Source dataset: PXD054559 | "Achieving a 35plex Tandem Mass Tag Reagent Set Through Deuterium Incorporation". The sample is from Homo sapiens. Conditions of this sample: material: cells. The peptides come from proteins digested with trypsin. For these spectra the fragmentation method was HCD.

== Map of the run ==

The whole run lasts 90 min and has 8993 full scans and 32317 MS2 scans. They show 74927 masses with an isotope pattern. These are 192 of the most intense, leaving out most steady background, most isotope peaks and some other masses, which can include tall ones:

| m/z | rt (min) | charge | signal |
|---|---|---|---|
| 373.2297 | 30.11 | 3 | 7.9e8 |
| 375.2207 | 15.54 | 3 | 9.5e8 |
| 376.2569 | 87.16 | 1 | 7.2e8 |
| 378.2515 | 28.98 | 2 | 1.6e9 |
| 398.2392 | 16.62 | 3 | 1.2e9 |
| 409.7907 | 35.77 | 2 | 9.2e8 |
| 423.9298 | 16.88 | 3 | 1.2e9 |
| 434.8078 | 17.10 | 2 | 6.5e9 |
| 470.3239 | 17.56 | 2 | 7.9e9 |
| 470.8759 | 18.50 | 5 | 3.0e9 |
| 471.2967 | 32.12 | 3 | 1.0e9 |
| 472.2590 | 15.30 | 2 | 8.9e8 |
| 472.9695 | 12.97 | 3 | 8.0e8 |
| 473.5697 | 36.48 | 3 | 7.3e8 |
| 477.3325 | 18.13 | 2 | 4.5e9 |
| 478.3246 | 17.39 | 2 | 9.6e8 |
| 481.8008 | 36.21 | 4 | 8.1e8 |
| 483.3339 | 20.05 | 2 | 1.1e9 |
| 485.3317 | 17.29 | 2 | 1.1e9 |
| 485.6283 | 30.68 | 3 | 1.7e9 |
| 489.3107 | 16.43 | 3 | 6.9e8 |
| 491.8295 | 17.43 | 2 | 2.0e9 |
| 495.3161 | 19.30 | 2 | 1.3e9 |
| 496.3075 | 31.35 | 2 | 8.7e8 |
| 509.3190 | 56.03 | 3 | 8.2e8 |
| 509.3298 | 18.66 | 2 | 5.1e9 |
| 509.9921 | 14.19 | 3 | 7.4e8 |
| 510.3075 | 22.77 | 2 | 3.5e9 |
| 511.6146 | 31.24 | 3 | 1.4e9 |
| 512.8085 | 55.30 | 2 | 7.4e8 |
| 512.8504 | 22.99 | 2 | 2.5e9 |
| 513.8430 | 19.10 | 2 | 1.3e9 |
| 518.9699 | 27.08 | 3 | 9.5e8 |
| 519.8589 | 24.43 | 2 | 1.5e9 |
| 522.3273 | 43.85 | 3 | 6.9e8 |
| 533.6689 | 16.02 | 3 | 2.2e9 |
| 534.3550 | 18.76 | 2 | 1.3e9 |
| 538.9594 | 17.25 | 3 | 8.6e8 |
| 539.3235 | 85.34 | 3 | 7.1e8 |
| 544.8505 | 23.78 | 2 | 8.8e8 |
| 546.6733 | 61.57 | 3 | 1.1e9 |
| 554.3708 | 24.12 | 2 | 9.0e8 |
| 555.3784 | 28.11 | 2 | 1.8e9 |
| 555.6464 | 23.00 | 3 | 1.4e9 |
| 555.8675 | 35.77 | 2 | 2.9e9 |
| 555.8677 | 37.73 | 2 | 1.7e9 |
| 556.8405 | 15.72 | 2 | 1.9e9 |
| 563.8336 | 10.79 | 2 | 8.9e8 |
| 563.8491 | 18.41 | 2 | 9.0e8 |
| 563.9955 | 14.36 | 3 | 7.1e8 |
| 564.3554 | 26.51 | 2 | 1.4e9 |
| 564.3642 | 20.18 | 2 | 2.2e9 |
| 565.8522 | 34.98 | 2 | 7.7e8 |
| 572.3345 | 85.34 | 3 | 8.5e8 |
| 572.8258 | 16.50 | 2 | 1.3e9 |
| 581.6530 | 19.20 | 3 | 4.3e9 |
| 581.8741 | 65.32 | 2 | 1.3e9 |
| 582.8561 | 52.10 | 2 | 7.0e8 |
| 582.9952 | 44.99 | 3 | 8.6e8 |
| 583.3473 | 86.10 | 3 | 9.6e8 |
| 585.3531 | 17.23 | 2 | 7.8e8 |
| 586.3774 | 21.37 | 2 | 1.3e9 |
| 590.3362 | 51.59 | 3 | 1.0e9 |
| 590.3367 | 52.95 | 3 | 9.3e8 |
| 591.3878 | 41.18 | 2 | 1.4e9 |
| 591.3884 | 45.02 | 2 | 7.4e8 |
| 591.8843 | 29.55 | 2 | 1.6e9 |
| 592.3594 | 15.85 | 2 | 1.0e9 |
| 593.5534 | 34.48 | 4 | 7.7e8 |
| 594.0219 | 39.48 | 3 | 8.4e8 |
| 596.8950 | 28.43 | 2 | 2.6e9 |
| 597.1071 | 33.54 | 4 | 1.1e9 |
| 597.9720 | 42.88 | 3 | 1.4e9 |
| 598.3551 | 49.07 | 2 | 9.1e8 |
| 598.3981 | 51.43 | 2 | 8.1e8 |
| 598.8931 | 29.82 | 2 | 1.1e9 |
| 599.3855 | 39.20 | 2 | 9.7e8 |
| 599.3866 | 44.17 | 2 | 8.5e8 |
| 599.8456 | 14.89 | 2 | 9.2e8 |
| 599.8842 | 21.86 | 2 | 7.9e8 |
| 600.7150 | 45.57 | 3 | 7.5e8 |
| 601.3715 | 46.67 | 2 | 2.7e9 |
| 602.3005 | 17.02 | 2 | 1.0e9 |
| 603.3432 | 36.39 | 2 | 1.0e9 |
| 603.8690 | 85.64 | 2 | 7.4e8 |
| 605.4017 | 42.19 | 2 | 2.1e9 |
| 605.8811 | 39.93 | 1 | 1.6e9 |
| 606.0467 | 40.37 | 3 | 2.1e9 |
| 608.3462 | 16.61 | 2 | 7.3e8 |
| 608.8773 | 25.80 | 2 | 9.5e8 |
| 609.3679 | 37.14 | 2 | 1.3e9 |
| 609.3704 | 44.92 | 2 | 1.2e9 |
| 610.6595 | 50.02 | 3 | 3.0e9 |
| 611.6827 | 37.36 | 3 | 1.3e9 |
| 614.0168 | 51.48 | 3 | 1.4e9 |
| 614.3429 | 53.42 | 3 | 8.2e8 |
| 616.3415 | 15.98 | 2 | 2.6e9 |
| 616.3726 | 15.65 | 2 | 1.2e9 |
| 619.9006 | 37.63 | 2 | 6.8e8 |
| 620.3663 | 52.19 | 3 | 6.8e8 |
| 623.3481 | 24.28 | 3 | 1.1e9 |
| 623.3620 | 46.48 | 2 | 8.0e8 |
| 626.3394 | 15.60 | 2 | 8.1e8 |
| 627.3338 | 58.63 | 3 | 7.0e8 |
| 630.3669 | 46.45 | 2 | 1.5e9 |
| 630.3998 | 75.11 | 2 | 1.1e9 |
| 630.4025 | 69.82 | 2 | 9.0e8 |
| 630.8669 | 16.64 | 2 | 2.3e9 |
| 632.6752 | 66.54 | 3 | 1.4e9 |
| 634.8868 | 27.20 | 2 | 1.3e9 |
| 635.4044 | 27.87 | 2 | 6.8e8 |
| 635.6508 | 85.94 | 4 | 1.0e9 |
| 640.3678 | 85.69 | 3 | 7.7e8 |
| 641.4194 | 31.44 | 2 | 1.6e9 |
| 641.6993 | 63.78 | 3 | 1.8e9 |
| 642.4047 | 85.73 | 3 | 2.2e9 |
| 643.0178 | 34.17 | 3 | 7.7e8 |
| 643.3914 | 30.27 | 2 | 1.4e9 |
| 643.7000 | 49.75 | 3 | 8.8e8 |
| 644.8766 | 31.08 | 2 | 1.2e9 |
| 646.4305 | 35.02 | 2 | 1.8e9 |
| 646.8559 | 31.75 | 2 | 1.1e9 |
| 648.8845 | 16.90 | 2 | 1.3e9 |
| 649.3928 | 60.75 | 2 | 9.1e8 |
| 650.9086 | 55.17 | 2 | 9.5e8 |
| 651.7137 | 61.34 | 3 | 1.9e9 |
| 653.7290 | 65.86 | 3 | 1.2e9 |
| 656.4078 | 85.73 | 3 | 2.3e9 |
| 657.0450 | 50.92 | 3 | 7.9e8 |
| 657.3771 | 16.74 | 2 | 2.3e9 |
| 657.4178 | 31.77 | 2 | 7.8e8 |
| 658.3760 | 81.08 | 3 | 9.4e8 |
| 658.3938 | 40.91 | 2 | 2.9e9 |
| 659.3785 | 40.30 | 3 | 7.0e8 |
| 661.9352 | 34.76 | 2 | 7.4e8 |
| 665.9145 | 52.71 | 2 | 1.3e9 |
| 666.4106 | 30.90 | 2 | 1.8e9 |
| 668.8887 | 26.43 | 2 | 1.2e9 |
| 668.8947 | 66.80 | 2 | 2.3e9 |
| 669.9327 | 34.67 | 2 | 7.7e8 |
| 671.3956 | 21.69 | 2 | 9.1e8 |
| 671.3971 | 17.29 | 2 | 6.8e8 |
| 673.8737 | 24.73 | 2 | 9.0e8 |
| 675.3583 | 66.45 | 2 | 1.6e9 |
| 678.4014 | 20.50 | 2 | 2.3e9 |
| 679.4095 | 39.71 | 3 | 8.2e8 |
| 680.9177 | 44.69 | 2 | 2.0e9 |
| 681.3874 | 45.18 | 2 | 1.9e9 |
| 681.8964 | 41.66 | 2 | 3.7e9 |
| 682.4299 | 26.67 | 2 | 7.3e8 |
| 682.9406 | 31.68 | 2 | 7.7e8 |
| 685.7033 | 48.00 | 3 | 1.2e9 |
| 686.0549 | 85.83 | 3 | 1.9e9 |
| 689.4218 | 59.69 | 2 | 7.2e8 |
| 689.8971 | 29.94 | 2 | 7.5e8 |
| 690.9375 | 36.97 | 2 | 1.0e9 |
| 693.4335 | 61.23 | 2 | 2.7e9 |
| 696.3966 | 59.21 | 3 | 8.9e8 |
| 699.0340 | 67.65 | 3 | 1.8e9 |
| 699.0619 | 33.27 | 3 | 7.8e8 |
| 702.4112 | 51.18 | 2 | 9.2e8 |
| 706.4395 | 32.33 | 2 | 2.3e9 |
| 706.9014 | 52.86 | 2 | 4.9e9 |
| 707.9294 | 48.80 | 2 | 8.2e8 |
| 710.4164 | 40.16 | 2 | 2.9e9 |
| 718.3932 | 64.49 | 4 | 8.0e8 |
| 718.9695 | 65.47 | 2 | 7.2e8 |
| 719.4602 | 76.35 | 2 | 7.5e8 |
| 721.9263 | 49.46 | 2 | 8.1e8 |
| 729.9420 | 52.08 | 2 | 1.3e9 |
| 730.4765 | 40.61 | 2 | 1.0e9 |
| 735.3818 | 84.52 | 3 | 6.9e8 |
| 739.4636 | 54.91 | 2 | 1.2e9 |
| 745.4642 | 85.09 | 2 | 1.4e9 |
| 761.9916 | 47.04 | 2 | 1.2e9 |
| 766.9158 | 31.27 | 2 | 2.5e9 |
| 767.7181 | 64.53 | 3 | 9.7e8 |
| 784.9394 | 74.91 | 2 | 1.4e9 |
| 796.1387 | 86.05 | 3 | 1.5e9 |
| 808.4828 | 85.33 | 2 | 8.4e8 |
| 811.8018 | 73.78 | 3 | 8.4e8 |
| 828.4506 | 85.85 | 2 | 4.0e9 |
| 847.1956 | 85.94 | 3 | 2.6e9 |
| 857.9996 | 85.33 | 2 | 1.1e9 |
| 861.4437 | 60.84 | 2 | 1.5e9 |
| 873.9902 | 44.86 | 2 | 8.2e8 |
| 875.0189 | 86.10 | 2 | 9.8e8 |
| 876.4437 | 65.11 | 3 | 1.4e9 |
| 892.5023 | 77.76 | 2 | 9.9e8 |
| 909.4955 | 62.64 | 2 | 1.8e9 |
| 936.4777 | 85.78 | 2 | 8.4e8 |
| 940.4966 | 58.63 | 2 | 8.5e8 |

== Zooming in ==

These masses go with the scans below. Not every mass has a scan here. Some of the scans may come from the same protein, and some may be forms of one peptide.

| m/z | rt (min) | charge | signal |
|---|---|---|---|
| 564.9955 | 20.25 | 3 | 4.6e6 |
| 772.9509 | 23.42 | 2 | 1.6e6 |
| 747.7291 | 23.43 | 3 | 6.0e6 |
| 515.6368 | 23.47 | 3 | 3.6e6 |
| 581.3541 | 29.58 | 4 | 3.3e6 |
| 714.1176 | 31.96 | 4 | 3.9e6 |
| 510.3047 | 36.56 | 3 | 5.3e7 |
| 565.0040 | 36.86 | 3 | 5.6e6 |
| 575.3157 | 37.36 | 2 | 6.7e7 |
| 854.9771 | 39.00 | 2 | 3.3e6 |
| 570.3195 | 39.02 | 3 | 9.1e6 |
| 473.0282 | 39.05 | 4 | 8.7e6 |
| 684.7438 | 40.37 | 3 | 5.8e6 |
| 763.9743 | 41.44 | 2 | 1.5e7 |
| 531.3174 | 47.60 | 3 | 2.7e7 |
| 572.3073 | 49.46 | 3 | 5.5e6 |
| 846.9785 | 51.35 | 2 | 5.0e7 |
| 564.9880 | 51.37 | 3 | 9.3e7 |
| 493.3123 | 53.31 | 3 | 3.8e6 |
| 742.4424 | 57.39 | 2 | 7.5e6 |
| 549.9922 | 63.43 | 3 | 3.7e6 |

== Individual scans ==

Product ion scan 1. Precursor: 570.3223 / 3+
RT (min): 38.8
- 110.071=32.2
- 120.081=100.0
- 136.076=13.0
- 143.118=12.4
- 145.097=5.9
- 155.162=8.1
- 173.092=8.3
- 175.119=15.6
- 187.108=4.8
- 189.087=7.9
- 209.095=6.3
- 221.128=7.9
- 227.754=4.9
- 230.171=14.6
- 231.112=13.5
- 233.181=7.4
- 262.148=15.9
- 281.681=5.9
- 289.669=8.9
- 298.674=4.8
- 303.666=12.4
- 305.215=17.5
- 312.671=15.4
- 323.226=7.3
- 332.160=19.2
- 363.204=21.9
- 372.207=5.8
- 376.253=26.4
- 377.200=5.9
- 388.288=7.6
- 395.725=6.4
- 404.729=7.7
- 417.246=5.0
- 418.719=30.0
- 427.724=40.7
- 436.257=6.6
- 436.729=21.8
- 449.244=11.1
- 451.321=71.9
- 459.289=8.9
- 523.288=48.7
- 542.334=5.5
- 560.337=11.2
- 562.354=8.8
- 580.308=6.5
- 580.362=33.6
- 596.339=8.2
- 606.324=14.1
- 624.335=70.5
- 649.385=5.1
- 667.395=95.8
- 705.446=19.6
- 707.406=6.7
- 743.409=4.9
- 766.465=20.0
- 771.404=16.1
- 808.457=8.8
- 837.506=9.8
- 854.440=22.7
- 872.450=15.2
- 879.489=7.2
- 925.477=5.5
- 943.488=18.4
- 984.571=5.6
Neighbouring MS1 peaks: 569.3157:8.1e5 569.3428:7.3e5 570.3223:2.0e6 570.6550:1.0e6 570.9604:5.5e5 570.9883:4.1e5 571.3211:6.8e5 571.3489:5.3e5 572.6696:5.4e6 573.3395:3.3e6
Fragment annotation: 120.081 is imm. F | 667.395 is y3 | 451.321 is y1 | 624.335 is b3 | 523.288 is b2 | 580.362 is y2 | 376.253 is b1 | 854.440 is b5-18 | 766.465 is y4 | 943.488 is b6 | 305.215 is cleaved tag | 771.404 is b4 | 872.450 is b5 | 606.324 is b3-18 | 560.337 is b3-64 | 837.506 is y5 | 459.289 is b2-64 | 562.354 is y2-18 | 808.457 is b5-64 | 173.092 is internal-TA | 596.339 is a3 | 879.489 is b6-64 | 707.406 is b4-64 | 145.097 is internal-TA-28 | 281.681 is y2-18^2+ | 925.477 is b6-18 | 649.385 is y3-18 | 743.409 is a4 | 187.108 is internal-VS
Call: [+304.2071]-AM[+15.9949]TFTAVSEK[+304.2071] - 0.99
Protein: Bleomycin hydrolase (BLMH, Q13867)

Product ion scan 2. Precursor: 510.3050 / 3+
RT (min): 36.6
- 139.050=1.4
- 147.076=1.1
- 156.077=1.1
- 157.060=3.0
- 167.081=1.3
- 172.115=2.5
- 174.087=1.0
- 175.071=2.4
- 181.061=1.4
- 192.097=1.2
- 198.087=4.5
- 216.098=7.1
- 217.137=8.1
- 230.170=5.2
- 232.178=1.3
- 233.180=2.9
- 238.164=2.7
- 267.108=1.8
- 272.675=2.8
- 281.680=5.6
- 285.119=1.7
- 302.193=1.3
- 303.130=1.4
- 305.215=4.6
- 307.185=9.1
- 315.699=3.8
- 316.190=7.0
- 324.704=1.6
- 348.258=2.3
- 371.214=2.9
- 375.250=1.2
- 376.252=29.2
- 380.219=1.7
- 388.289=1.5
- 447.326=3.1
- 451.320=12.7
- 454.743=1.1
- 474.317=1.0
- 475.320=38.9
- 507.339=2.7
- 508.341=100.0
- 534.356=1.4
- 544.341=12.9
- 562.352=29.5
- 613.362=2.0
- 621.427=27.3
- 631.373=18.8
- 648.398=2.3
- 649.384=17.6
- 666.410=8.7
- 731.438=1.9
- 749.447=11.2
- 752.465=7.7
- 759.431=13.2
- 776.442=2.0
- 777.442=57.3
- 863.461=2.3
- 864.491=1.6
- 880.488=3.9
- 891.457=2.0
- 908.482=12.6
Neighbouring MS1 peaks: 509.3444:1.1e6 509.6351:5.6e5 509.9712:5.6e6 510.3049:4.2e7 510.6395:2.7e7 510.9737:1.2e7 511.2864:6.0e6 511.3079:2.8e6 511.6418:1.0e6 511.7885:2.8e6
Fragment annotation: 508.341 is y2 | 777.442 is b5 | 475.320 is b2 | 562.352 is b3 | 376.252 is b1 | 621.427 is y3 | 631.373 is b4-18 | 649.384 is b4 | 759.431 is b5-18 | 544.341 is b3-18 | 451.320 is y1 | 908.482 is b6 | 749.447 is a5 | 752.465 is y4 | 216.098 is internal-SQ | 305.215 is cleaved tag | 198.087 is internal-SQ-18 | 880.488 is a6 | 447.326 is a2 | 157.060 is internal-SS-18 | 175.071 is internal-SS | 348.258 is a1 | 891.457 is b6-17 | 285.119 is internal-SSQ-18 | 303.130 is internal-SSQ | 534.356 is a3 | 147.076 is internal-SS-28
Call: [+304.2071]-AVSSQMIGK[+304.2071] - 0.99
Protein: Succinate--CoA ligase [ADP-forming] subunit beta, mitochondrial (SUCLA2, Q9P2R7)

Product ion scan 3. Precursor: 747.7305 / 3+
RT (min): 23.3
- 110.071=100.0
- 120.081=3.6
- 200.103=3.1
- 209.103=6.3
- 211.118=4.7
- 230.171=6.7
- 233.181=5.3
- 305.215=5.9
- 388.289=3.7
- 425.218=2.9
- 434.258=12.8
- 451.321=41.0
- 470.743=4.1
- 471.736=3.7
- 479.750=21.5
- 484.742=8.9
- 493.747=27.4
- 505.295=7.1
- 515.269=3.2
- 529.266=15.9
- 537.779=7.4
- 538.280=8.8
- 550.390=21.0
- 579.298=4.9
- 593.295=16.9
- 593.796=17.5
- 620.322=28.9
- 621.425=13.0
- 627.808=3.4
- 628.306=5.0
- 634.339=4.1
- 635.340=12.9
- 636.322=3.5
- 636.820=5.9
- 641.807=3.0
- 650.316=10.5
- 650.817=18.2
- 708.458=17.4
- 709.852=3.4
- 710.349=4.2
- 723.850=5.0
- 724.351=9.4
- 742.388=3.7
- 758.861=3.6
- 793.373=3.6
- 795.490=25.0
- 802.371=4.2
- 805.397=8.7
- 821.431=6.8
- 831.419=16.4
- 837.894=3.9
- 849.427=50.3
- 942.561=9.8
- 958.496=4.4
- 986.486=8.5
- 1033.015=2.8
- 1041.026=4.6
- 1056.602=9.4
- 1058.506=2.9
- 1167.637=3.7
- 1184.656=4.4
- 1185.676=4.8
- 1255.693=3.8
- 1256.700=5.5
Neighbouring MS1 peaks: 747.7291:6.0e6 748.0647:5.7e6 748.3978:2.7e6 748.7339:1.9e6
Fragment annotation: 110.071 is imm. H | 849.427 is b5 | 451.321 is y1 | 620.322 is b3 | 493.747 is b6^2+ | 795.490 is y5 | 550.390 is y2 | 593.796 is b8^2+ isotope | 708.458 is y4 | 593.295 is b8^2+ | 831.419 is b5-18 | 529.266 is b7^2+ | 621.425 is y3 | 434.258 is b1 | 650.316 is b9^2+ | 942.561 is y6 | 1056.602 is y7 | 484.742 is b6-18^2+ | 986.486 is b6 | 505.295 is b2 | 821.431 is a5 | 209.103 is internal-HA | 305.215 is cleaved tag | 1256.700 is y9 isotope | 723.850 is b10^2+ | 1184.656 is y8 | 958.496 is a6 | 802.371 is b12-17^2+ | 837.894 is b13-17^2+ | 1255.693 is y9 | 1167.637 is y8-17 | 120.081 is imm. F | 200.103 is internal-AQ | 641.807 is b9-17^2+
Call: [+304.2071]-EADQTHAQNFSSAVK[+304.2071] - 0.99
Protein: Transmembrane protein 201 (TMEM201, Q5SNT2)

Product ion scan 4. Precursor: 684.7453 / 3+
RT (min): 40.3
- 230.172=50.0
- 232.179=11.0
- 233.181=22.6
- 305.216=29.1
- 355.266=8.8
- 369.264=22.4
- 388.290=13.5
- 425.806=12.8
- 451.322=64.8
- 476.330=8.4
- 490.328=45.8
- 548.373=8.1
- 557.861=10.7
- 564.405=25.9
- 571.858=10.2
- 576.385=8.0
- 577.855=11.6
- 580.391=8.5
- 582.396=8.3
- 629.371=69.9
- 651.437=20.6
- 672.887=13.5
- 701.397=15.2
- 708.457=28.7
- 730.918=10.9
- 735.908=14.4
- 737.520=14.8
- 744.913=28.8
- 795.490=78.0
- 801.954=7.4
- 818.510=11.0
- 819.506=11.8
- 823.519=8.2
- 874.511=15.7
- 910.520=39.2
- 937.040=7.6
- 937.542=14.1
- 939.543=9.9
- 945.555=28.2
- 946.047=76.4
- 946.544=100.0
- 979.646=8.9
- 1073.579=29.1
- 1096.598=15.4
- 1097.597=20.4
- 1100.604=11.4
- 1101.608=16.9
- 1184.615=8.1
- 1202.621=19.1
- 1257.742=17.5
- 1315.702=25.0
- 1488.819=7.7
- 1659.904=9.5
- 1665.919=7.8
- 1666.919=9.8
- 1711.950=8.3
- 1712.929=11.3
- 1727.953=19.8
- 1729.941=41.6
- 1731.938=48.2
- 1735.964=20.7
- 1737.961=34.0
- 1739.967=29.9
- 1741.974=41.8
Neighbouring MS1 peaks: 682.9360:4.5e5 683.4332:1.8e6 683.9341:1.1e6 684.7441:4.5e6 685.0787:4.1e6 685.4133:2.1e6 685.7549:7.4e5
Fragment annotation: 795.490 is y5 | 629.371 is b5^2+ | 451.322 is y1 | 490.328 is b3^2+ | 910.520 is y6 | 305.216 is cleaved tag | 1073.579 is y7 | 744.913 is b8^2+ | 708.457 is y4 | 564.405 is y2 | 1315.702 is y9 | 369.264 is b1^2+ | 651.437 is y3 | 1202.621 is y8 | 1257.742 is b5 | 701.397 is b7^2+ | 737.520 is b1 | 735.908 is b8-18^2+ | 672.887 is b6^2+ | 425.806 is b2^2+ | 571.858 is b4^2+ | 979.646 is b3 | 1184.615 is y8-18 | 1488.819 is b8
Call: [+304.2071]-K[+304.2071]LEYDSGSLK[+304.2071] - 0.99
Protein: Neuron navigator 1 (NAV1, Q8NEY1)

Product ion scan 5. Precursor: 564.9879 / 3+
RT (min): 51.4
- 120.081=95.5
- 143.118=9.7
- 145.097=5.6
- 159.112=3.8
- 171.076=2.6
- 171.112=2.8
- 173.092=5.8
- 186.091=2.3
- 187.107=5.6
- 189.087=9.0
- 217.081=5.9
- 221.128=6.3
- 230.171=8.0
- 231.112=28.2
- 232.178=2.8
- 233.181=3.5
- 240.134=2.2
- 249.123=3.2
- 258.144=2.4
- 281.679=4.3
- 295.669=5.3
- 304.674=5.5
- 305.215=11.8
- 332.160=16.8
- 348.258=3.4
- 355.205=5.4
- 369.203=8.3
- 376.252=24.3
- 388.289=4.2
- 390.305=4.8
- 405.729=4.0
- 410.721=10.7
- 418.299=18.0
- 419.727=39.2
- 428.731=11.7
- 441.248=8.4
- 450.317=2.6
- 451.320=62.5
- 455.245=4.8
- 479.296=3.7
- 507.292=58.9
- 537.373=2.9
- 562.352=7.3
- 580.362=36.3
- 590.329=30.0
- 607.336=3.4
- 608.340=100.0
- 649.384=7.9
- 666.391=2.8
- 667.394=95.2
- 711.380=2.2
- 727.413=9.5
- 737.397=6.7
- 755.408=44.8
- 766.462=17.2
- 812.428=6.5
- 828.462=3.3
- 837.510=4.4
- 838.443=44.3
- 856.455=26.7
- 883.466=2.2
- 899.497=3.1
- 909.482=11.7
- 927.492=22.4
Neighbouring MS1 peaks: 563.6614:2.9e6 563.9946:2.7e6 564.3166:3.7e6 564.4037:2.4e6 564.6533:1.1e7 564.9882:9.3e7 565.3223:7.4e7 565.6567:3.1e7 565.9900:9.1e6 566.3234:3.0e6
Against scan 1, this peptide measures about 16.00 Da lighter. Recurring here: scan 1's b1, y1, y2, y3 and y4. Shifted by that mass: scan 1's b2 to 507.292, b3 to 608.340, b4 to 755.408, b5 to 856.455, b6 to 927.492.
Fragment annotation: 608.340 is b3 | 120.081 is imm. F | 667.394 is y3 | 451.320 is y1 | 507.292 is b2 | 755.408 is b4 | 838.443 is b5-18 | 580.362 is y2 | 590.329 is b3-18 | 231.112 is internal-TF-18 | 856.455 is b5 | 376.252 is b1 | 927.492 is b6 | 766.462 is y4 | 305.215 is cleaved tag | 909.482 is b6-18 | 143.118 is internal-AV-28 | 727.413 is a4 | 189.087 is internal-SE-28 | 649.384 is y3-18 | 562.352 is y2-18 | 737.397 is b4-18 | 221.128 is internal-TF-28 | 217.081 is internal-SE | 173.092 is internal-TA | 145.097 is internal-TA-28 | 187.107 is internal-VS | 281.679 is y2-18^2+ | 159.112 is internal-VS-28 | 479.296 is a2 | 348.258 is a1 | 828.462 is a5 | 249.123 is internal-TF | 899.497 is a6 | 171.112 is internal-AV | 258.144 is internal-AVS | 240.134 is internal-AVS-18
Call: [+304.2071]-AMTFTAVSEK[+304.2071] - 0.99
Protein: Bleomycin hydrolase (BLMH, Q13867)

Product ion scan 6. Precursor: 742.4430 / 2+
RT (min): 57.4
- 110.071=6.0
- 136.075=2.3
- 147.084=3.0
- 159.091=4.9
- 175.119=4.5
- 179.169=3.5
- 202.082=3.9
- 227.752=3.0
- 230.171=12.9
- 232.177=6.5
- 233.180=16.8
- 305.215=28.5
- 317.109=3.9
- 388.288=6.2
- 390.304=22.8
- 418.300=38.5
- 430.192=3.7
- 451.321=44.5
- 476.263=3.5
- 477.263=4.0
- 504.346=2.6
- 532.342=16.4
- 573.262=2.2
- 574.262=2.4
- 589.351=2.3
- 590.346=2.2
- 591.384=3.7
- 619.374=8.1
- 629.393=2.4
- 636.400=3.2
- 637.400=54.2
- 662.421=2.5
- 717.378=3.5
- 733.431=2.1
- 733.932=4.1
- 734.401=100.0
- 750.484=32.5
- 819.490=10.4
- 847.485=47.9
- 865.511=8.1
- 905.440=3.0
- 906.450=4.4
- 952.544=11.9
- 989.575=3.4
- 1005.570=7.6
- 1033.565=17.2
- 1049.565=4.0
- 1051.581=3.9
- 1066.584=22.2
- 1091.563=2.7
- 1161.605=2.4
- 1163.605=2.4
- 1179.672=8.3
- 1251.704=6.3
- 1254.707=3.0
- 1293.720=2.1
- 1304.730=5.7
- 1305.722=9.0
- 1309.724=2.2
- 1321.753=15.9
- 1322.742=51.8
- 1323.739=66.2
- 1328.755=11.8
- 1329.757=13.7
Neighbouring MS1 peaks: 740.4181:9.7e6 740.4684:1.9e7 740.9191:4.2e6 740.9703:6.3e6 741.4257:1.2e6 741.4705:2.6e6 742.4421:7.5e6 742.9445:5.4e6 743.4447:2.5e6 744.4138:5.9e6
Fragment annotation: 734.401 is b4 | 637.400 is y2 | 847.485 is b5 | 451.321 is y1 | 418.300 is b1 | 750.484 is y3 | 305.215 is cleaved tag | 390.304 is a1 | 1066.584 is y6 | 1033.565 is b6 | 532.342 is b2 | 952.544 is y5 | 819.490 is a5 | 619.374 is b3 | 865.511 is y4 | 1005.570 is a6 | 159.091 is imm. W | 733.932 is p-17^2+ | 1049.565 is y6-17 | 317.109 is internal-NSD | 202.082 is internal-NS | 430.192 is internal-NSDI | 591.384 is a3 | 717.378 is b4-17 | 504.346 is a2 | 733.431 is p-18^2+
Call: [+304.2071]-INSDIWK[+304.2071] - 0.99
Protein: Amyloid beta precursor protein binding family B member 2 (APBB2, Q92870)

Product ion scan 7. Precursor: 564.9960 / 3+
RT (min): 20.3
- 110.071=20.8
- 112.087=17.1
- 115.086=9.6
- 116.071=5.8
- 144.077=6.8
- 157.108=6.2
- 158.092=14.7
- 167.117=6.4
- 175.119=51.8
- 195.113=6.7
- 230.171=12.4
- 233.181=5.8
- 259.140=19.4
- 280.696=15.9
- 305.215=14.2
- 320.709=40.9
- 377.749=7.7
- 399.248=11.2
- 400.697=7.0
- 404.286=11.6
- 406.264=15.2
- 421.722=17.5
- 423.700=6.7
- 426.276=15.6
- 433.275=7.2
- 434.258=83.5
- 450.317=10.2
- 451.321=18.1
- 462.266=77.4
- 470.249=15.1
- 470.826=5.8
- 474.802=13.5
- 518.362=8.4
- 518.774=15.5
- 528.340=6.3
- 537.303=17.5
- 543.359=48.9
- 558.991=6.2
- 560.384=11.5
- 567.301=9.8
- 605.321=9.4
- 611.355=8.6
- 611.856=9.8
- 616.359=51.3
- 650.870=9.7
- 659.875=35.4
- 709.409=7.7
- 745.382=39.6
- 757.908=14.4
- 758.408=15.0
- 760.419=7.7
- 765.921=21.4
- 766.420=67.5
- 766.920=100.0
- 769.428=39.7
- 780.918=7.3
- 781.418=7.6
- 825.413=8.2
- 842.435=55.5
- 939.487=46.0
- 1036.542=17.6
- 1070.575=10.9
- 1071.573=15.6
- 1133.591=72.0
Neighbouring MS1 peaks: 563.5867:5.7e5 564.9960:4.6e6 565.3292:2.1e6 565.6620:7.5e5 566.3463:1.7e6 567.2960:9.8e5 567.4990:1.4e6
Fragment annotation: 462.266 is y4 | 1133.591 is y11 | 842.435 is y8 | 175.119 is y1 | 616.359 is b9^2+ | 543.359 is b2-17 | 939.487 is y9 | 320.709 is b3-17^2+ | 745.382 is y7 | 659.875 is b10^2+ | 259.140 is y2-17 | 1036.542 is y10 | 421.722 is y8^2+ | 112.087 is imm. R-17 | 280.696 is b2^2+ | 426.276 is b5^2+ | 518.774 is y10^2+ | 470.249 is y9^2+ | 158.092 is y1-17 | 305.215 is cleaved tag | 474.802 is b6^2+ | 404.286 is b1 | 560.384 is b2 | 567.301 is y11^2+ | 650.870 is b10-18^2+ | 825.413 is y8-17 | 709.409 is b11^2+ | 377.749 is b4^2+ | 195.113 is internal-PP | 167.117 is internal-PP-28 | 558.991 is p-18^3+ | 157.108 is y1-18
Call: [+304.2071]-VRPPPPPADSVTR - 0.99
Protein: Amyloid beta precursor protein binding family B member 2 (APBB2, Q92870)

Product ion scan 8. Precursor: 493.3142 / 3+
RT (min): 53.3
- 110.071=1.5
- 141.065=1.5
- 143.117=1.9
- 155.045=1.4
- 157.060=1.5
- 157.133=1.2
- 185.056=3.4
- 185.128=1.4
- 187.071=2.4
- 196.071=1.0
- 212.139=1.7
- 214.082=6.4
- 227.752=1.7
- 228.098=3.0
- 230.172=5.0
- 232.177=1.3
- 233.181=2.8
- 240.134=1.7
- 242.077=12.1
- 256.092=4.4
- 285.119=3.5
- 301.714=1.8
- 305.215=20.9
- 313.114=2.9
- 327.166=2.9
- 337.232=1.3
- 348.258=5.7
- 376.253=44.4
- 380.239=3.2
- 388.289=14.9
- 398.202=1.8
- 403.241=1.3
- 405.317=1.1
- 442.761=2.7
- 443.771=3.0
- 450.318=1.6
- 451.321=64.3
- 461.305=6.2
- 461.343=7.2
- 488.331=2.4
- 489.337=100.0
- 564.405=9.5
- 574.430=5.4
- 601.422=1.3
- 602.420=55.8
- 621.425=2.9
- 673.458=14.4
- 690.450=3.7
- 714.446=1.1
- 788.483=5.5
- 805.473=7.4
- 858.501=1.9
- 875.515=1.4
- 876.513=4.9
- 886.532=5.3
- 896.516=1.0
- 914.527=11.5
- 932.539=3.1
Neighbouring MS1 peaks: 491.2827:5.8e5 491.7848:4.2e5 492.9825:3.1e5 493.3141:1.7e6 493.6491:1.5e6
Fragment annotation: 489.337 is b2 | 451.321 is y1 | 602.420 is b3 | 376.253 is b1 | 305.215 is cleaved tag | 673.458 is b4 | 242.077 is internal-DS[-18.0106]G | 914.527 is b7 | 564.405 is y2 | 805.473 is y5 | 461.343 is a2 | 348.258 is a1 | 788.483 is b5 | 574.430 is a3 | 886.532 is a7 | 876.513 is y6 | 256.092 is internal-ADS[-18.0106] | 690.450 is y4 | 185.056 is internal-DS[-18.0106] | 621.425 is y3 | 313.114 is internal-ADS[-18.0106]G | 187.071 is internal-AD | 858.501 is y6-18 | 240.134 is internal-S[-18.0106]GL | 157.060 is internal-DS[-18.0106]-28 | 185.128 is internal-IA | 403.241 is y5^2+ | 157.133 is internal-IA-28 | 896.516 is b7-18
Call: [+304.2071]-ALIADS[-18.0106]GLK[+304.2071] - 0.90
Protein: Succinate--CoA ligase [ADP-forming] subunit beta, mitochondrial (SUCLA2, Q9P2R7)

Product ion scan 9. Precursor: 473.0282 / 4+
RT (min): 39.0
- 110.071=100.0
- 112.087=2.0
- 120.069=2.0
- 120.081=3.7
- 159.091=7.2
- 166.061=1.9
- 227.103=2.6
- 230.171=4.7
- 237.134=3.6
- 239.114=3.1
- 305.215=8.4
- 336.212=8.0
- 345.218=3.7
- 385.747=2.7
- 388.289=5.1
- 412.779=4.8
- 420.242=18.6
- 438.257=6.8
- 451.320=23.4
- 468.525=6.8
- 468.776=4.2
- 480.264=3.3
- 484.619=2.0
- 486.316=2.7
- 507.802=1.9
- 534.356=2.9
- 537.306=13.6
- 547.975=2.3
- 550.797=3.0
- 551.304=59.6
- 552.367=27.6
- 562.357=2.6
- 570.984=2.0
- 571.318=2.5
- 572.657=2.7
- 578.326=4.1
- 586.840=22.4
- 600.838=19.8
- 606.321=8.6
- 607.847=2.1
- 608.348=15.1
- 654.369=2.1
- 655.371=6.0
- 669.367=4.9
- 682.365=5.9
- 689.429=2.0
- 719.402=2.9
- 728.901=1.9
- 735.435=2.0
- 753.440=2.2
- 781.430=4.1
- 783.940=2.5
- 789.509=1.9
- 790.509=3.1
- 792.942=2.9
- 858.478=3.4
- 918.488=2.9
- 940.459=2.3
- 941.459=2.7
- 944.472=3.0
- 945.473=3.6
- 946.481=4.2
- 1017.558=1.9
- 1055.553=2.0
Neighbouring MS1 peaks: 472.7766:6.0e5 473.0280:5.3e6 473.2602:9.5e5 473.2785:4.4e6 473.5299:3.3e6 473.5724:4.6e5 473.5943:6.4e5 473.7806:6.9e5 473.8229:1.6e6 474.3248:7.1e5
Fragment annotation: 110.071 is imm. H | 551.304 is b6^2+ | 552.367 is y2 | 451.320 is y1 | 600.838 is b7^2+ | 420.242 is b1 | 606.321 is b2 | 305.215 is cleaved tag | 336.212 is y3-18^2+ | 159.091 is imm. W | 438.257 is b4^2+ | 468.525 is p-18^4+ | 669.367 is b8^2+ | 468.776 is p-17^4+ | 578.326 is a2 | 345.218 is y3^2+ | 237.134 is internal-VH | 858.478 is b4-17 | 480.264 is b9^3+ | 239.114 is internal-HT | 534.356 is y2-18 | 719.402 is b3 | 385.747 is y4-18^2+ | 227.103 is internal-PE | 112.087 is imm. R-17 | 689.429 is y3 | 735.435 is y9^2+ | 507.802 is y6^2+
Call: [+304.2071]-DWLRPEVHTK[+304.2071] - 0.99
Protein: Zinc finger protein 444 (ZNF444, Q8N0Y2)

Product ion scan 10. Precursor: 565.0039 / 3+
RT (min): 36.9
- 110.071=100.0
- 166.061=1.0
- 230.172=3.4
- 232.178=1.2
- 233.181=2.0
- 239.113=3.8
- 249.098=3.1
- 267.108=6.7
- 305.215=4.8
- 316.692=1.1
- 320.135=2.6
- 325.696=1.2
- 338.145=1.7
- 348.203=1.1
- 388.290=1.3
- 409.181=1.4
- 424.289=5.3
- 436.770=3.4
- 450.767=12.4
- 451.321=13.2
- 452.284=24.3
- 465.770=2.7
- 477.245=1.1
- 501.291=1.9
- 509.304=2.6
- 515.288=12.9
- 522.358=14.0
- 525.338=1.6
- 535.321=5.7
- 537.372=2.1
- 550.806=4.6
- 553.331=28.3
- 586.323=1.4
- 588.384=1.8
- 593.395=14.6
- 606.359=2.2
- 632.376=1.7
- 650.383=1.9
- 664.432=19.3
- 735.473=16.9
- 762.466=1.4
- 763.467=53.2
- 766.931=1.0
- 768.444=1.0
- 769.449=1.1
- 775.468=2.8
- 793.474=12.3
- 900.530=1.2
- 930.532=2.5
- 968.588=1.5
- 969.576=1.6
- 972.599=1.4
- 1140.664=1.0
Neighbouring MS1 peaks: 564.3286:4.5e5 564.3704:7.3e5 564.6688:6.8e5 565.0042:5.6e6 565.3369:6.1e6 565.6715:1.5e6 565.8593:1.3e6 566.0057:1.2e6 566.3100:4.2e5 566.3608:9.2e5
Fragment annotation: 110.071 is imm. H | 763.467 is b4 | 553.331 is b2 | 452.284 is b1 | 664.432 is y4 | 735.473 is a4 | 593.395 is y3 | 522.358 is y2 | 451.321 is y1 | 515.288 is b6^2+ | 450.767 is b5^2+ | 793.474 is y5 | 267.108 is internal-HE | 535.321 is b2-18 | 424.289 is a1 | 305.215 is cleaved tag | 550.806 is b7^2+ | 239.113 is internal-HE-28 | 249.098 is internal-HE-18 | 775.468 is y5-18 | 465.770 is y6^2+ | 320.135 is internal-HEA-18 | 930.532 is y6 | 650.383 is b3 | 632.376 is b3-18 | 338.145 is internal-HEA | 525.338 is a2 | 586.323 is b8^2+ | 409.181 is internal-HEAA | 900.530 is b5 | 477.245 is internal-PLHE | 348.203 is internal-PLH | 1140.664 is y8
Call: [+304.2071]-FTPLHEAAAK[+304.2071] - 0.99
Protein: Poly [ADP-ribose] polymerase tankyrase-1 (TNKS, O95271) (or a close relative)

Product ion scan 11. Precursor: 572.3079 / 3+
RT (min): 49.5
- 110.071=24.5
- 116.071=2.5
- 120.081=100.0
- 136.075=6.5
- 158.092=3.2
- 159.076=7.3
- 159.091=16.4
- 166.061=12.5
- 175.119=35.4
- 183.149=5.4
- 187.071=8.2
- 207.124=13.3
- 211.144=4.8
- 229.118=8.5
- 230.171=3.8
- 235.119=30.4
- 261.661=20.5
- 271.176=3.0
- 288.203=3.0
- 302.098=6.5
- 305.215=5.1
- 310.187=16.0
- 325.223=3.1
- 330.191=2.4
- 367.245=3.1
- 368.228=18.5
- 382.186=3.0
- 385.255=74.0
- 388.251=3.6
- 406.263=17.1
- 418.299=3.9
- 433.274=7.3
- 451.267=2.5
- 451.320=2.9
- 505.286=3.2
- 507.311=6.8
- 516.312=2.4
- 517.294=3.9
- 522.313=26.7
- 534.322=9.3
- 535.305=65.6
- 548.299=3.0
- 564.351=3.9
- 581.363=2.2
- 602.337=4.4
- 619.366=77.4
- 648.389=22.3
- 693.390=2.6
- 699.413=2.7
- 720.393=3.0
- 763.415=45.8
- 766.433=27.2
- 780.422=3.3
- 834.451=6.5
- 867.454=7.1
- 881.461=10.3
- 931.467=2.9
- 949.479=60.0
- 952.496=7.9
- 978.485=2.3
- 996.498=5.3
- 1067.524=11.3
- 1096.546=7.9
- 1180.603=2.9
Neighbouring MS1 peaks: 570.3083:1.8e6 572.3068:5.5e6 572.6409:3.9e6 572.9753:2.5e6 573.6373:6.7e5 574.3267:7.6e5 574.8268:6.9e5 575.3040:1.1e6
Fragment annotation: 120.081 is imm. F | 619.366 is y5 | 385.255 is y3 | 535.305 is b2 | 949.479 is b6 | 763.415 is b4 | 175.119 is y1 | 235.119 is internal-PH | 766.433 is y6 | 522.313 is y4 | 110.071 is imm. H | 648.389 is b3 | 261.661 is y4^2+ | 368.228 is y3-17 | 406.263 is b1 | 310.187 is y5^2+ | 207.124 is internal-PH-28 | 1067.524 is y9 | 881.461 is y7 | 229.118 is internal-ID | 187.071 is internal-DA | 952.496 is y8 | 1096.546 is b7 | 159.076 is internal-DA-28 | 507.311 is a2 | 302.098 is internal-DAD | 834.451 is b5 | 183.149 is internal-PL-28 | 305.215 is cleaved tag | 211.144 is internal-PL | 602.337 is y5-17 | 517.294 is b2-18 | 158.092 is y1-17 | 505.286 is y4-17 | 367.245 is y3-18 | 288.203 is y2 | 271.176 is y2-17 | 382.186 is internal-FPH | 1180.603 is y10 | 931.467 is b6-18
Call: [+304.2071]-TEIDADFPHPLR - 0.99
Protein: DNA polymerase kappa (POLK, Q9UBT6)

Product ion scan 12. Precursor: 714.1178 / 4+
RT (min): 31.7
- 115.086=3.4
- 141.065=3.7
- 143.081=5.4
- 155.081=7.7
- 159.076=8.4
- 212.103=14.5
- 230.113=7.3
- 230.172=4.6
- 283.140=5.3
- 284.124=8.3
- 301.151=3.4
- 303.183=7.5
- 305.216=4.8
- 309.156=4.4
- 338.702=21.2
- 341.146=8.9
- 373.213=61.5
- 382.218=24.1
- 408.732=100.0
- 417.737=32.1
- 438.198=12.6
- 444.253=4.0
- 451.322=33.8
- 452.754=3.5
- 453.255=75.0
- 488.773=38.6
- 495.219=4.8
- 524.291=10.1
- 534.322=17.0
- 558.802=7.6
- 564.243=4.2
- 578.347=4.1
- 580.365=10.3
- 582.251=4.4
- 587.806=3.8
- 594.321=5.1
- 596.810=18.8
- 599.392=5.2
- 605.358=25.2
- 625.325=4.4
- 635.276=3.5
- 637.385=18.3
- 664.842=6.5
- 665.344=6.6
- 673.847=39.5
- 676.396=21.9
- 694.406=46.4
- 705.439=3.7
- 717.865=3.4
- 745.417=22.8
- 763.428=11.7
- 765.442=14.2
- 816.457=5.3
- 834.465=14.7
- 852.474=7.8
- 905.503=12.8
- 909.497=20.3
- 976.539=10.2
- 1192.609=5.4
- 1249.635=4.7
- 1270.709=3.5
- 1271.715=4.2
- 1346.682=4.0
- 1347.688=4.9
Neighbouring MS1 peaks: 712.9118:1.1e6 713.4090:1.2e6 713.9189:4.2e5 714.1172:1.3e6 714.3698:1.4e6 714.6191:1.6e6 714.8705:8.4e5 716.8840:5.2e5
Fragment annotation: 694.406 is y4 | 673.847 is y12^2+ | 451.322 is y1 | 417.737 is y6-18^2+ | 605.358 is b4 | 745.417 is b6-18 | 676.396 is b5 | 338.702 is y4-18^2+ | 909.497 is y7 | 596.810 is y10^2+ | 637.385 is y3 | 534.322 is b3 | 834.465 is b7 | 212.103 is internal-GPG | 765.442 is y5 | 905.503 is b8 | 438.198 is internal-PGPGE | 763.428 is b6 | 580.365 is y2 | 976.539 is b9 | 341.146 is internal-GPGE | 159.076 is internal-AS | 284.124 is internal-PGE | 852.474 is y6 | 155.081 is internal-PG | 230.113 is internal-AAS | 665.344 is y12-18^2+ isotope | 664.842 is y12-18^2+ | 143.081 is internal-AA | 1192.609 is y10 | 816.457 is b7-18 | 1347.688 is y12 isotope | 495.219 is internal-PGPGEG | 305.216 is cleaved tag | 1249.635 is y11 | 309.156 is internal-PGPG | 625.325 is y11^2+ | 1346.682 is y12 | 587.806 is y10-18^2+ | 141.065 is internal-AS-18 | 115.086 is internal-AA-28 | 301.151 is internal-AAAS
Call: [+304.2071]-SAAAASAAAASAASGSPGPGEGSAGGEK[+304.2071] - 0.99
Protein: Transcription intermediary factor 1-beta (TRIM28, Q13263)

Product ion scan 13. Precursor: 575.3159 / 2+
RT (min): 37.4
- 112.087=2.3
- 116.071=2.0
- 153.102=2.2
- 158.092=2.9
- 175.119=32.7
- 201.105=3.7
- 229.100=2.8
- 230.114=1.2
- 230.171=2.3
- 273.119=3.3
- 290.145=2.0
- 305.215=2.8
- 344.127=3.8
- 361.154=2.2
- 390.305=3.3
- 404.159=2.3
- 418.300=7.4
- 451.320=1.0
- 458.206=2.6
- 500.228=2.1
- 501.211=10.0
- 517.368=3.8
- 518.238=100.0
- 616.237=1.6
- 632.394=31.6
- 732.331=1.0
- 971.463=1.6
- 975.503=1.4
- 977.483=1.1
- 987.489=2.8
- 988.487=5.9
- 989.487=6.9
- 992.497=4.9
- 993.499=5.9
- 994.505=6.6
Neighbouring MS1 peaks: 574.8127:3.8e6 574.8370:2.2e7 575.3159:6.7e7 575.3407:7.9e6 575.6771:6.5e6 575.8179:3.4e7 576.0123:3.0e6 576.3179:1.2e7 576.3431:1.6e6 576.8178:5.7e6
Fragment annotation: 518.238 is y4 | 175.119 is y1 | 632.394 is b3 | 501.211 is y4-17 | 418.300 is b1 | 344.127 is internal-DPM | 517.368 is b2 | 201.105 is internal-PM-28 | 390.305 is a1 | 273.119 is y2-17 | 158.092 is y1-17 | 229.100 is internal-PM | 305.215 is cleaved tag | 404.159 is y3-17 | 112.087 is imm. R-17 | 500.228 is y4-18 | 290.145 is y2 | 616.237 is y5-17 | 975.503 is b6 | 732.331 is y6
Call: [+304.2071]-LVDPMDR - 0.99
Protein: Amyloid beta precursor protein binding family B member 2 (APBB2, Q92870) (or a close relative)

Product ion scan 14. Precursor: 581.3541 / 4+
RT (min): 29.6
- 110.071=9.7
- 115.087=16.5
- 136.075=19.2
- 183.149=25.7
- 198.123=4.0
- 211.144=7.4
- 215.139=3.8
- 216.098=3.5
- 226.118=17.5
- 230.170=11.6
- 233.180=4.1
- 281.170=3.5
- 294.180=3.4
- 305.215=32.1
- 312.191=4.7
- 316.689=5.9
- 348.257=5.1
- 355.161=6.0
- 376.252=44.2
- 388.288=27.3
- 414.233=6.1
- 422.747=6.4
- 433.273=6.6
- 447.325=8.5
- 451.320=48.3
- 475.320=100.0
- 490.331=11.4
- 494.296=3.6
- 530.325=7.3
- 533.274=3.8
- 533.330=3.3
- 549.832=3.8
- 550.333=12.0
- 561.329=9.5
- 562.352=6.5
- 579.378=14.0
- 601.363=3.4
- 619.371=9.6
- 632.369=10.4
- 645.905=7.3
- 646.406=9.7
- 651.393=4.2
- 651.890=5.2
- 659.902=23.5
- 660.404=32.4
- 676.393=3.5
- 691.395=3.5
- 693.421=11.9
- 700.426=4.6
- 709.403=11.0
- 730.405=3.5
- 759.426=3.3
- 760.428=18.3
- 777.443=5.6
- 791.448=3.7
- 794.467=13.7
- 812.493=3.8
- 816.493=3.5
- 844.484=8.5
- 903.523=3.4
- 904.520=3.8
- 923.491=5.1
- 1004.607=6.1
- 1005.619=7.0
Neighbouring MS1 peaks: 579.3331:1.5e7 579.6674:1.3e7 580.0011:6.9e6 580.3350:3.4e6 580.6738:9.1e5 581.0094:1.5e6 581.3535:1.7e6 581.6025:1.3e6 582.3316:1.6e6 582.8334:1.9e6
Fragment annotation: 475.320 is b2 | 451.320 is y1 | 376.252 is b1 | 660.404 is b7^2+ isotope | 305.215 is cleaved tag | 183.149 is internal-PI-28 | 659.902 is b7^2+ | 226.118 is internal-PQ | 579.378 is y2 | 794.467 is y4 | 693.421 is y3 | 490.331 is internal-GK[+304.2071] | 619.371 is internal-EGK[+304.2071] | 844.484 is internal-PQEGK[+304.2071] | 447.325 is a2 | 211.144 is internal-PI | 1005.619 is y6 isotope | 562.352 is y2-17 | 1004.607 is y6 | 355.161 is internal-PQE | 777.443 is y4-17 | 651.890 is b7-17^2+ isotope | 348.257 is a1 | 312.191 is internal-PIT | 700.426 is b4 | 651.393 is b7-17^2+ | 198.123 is internal-PQ-28 | 215.139 is internal-IT | 494.296 is y6-17^2+ | 216.098 is internal-TN | 676.393 is y3-17 | 294.180 is internal-PIT-18 | 601.363 is internal-EGK[+304.2071]-18
Call: [+304.2071]-AVPQEGK[+304.2071]PITNQK[+304.2071] - 0.99
Protein: Bleomycin hydrolase (BLMH, Q13867)

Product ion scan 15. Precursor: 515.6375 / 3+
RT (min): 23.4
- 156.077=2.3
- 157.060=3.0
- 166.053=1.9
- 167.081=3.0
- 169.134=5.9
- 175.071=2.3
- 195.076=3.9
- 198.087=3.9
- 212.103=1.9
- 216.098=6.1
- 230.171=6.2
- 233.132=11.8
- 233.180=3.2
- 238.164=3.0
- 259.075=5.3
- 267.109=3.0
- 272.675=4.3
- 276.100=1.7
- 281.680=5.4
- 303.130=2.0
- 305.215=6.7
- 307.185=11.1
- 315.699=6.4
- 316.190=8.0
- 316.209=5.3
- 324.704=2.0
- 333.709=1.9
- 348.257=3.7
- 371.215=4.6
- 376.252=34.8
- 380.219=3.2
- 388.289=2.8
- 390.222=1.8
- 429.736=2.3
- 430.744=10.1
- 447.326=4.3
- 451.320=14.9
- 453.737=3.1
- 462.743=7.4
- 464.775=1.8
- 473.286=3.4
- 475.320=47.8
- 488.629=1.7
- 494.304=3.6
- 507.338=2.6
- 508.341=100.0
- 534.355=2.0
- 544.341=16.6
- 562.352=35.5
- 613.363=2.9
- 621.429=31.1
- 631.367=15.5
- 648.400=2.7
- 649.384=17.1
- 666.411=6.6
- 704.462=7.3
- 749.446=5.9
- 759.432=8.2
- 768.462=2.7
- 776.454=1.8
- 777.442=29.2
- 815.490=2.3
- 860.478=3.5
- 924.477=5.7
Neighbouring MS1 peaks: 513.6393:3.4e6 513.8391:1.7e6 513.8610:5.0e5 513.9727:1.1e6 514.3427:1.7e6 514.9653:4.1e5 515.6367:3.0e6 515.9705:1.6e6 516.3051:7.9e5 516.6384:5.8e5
Relative to scan 2, the neutral mass is about 16.00 Da heavier. Recurring here: scan 2's b1, b2, b3, b4, b5, y1, y2 and y3. Moved by the same mass: scan 2's b6 to 924.477, y4 to 768.462.
Fragment annotation: 508.341 is y2 | 475.320 is b2 | 562.352 is b3 | 376.252 is b1 | 621.429 is y3 | 777.442 is b5 | 649.384 is b4 | 544.341 is b3-18 | 451.320 is y1 | 759.432 is b5-18 | 704.462 is y4-64 | 305.215 is cleaved tag | 216.098 is internal-SQ | 749.446 is a5 | 924.477 is b6 | 447.326 is a2 | 198.087 is internal-SQ-18 | 348.257 is a1 | 494.304 is p-64^3+ | 860.478 is b6-64 | 157.060 is internal-SS-18 | 768.462 is y4 | 175.071 is internal-SS | 303.130 is internal-SSQ | 534.355 is a3 | 276.100 is internal-QM[+15.9949]
Call: [+304.2071]-AVSSQM[+15.9949]IGK[+304.2071] - 0.99
Protein: Succinate--CoA ligase [ADP-forming] subunit beta, mitochondrial (SUCLA2, Q9P2R7)

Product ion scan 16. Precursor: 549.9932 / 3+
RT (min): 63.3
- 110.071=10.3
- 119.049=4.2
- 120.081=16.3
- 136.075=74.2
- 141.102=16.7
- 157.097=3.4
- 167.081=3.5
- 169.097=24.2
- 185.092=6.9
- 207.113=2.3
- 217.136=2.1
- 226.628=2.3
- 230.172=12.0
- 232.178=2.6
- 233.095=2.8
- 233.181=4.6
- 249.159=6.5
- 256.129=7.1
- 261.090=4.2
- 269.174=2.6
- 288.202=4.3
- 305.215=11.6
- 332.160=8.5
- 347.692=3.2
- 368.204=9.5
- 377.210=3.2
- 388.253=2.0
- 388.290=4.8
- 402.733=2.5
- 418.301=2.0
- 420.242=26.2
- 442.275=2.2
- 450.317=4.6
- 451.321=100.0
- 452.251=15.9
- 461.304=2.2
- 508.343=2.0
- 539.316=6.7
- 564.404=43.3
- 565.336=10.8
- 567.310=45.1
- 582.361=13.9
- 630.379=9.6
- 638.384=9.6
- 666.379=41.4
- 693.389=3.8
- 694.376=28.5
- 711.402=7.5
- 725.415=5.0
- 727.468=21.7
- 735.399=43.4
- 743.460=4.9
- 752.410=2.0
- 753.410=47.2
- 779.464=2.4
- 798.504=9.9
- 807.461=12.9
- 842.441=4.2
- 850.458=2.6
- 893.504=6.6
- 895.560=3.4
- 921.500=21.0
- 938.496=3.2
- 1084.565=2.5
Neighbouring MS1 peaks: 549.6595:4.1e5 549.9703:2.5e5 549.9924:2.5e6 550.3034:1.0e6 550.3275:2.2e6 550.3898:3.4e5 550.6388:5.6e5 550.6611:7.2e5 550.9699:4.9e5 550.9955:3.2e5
Fragment annotation: 451.321 is y1 | 136.075 is imm. Y | 753.410 is b4 | 567.310 is b2 | 735.399 is b4-18 | 564.404 is y2 | 666.379 is b3 | 420.242 is b1 | 169.097 is internal-PA | 727.468 is y3 | 921.500 is b6 | 141.102 is internal-PA-28 | 120.081 is imm. F | 305.215 is cleaved tag | 798.504 is y4 | 638.384 is a3 | 332.160 is internal-PAY | 256.129 is internal-SPA | 185.092 is internal-SP | 539.316 is a2 | 893.504 is a6 | 725.415 is a4 | 167.081 is internal-SP-18 | 157.097 is internal-SP-28 | 895.560 is y5 | 850.458 is b5 | 1084.565 is b7
Call: [+304.2071]-DFVSPAYLK[+304.2071] - 0.99
Protein: Glycerophosphodiester phosphodiesterase 1 (GDE1, Q9NZC3)

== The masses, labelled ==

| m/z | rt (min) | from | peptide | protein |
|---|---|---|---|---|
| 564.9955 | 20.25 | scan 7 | [+304.2071]-VRPPPPPADSVTR | APBB2 |
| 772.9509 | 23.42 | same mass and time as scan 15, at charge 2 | [+304.2071]-AVSSQM[+15.9949]IGK[+304.2071] | SUCLA2 |
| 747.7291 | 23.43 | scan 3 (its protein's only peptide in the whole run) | [+304.2071]-EADQTHAQNFSSAVK[+304.2071] | TMEM201 (rests on one peptide) |
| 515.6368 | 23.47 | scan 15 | [+304.2071]-AVSSQM[+15.9949]IGK[+304.2071] | SUCLA2 |
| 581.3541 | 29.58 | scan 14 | [+304.2071]-AVPQEGK[+304.2071]PITNQK[+304.2071] | BLMH |
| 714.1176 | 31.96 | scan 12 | [+304.2071]-SAAAASAAAASAASGSPGPGEGSAGGEK[+304.2071] | TRIM28 |
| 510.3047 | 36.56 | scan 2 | [+304.2071]-AVSSQMIGK[+304.2071] | SUCLA2 |
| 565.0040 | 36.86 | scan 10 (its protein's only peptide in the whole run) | [+304.2071]-FTPLHEAAAK[+304.2071] | TNKS (or a close relative) (rests on one peptide) |
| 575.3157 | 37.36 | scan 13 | [+304.2071]-LVDPMDR | APBB2 (or a close relative) |
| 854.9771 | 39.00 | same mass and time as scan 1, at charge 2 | [+304.2071]-AM[+15.9949]TFTAVSEK[+304.2071] | BLMH |
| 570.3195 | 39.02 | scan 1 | [+304.2071]-AM[+15.9949]TFTAVSEK[+304.2071] | BLMH |
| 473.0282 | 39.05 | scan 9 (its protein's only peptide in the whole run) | [+304.2071]-DWLRPEVHTK[+304.2071] | ZNF444 (rests on one peptide) |
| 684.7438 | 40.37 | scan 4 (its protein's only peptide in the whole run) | [+304.2071]-K[+304.2071]LEYDSGSLK[+304.2071] | NAV1 (rests on one peptide) |
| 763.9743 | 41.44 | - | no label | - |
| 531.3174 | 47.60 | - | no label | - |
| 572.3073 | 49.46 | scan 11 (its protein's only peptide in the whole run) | [+304.2071]-TEIDADFPHPLR | POLK (rests on one peptide) |
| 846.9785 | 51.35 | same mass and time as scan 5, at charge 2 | [+304.2071]-AMTFTAVSEK[+304.2071] | BLMH |
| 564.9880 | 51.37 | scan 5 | [+304.2071]-AMTFTAVSEK[+304.2071] | BLMH |
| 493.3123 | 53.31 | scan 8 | [+304.2071]-ALIADS[-18.0106]GLK[+304.2071] | SUCLA2 |
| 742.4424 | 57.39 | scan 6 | [+304.2071]-INSDIWK[+304.2071] | APBB2 |
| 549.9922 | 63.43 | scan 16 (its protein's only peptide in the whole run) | [+304.2071]-DFVSPAYLK[+304.2071] | GDE1 (rests on one peptide) |

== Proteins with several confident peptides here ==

- Scans 1, 5 and 14: 2 peptides of Bleomycin hydrolase (BLMH, Q13867). These scans cover residues 56-68 and 373-382 of its 455 residues.
- Scans 2, 8 and 15: 2 peptides of Succinate--CoA ligase [ADP-forming] subunit beta, mitochondrial (SUCLA2, Q9P2R7). These scans cover residues 130-138 and 418-426 of its 463 residues.
- Scans 6, 7 and 13: 3 peptides of Amyloid beta precursor protein binding family B member 2 (APBB2, Q92870). These scans cover residues 362-368, 481-487 and 719-731 of its 758 residues. 1 of the peptides could also come from a close relative.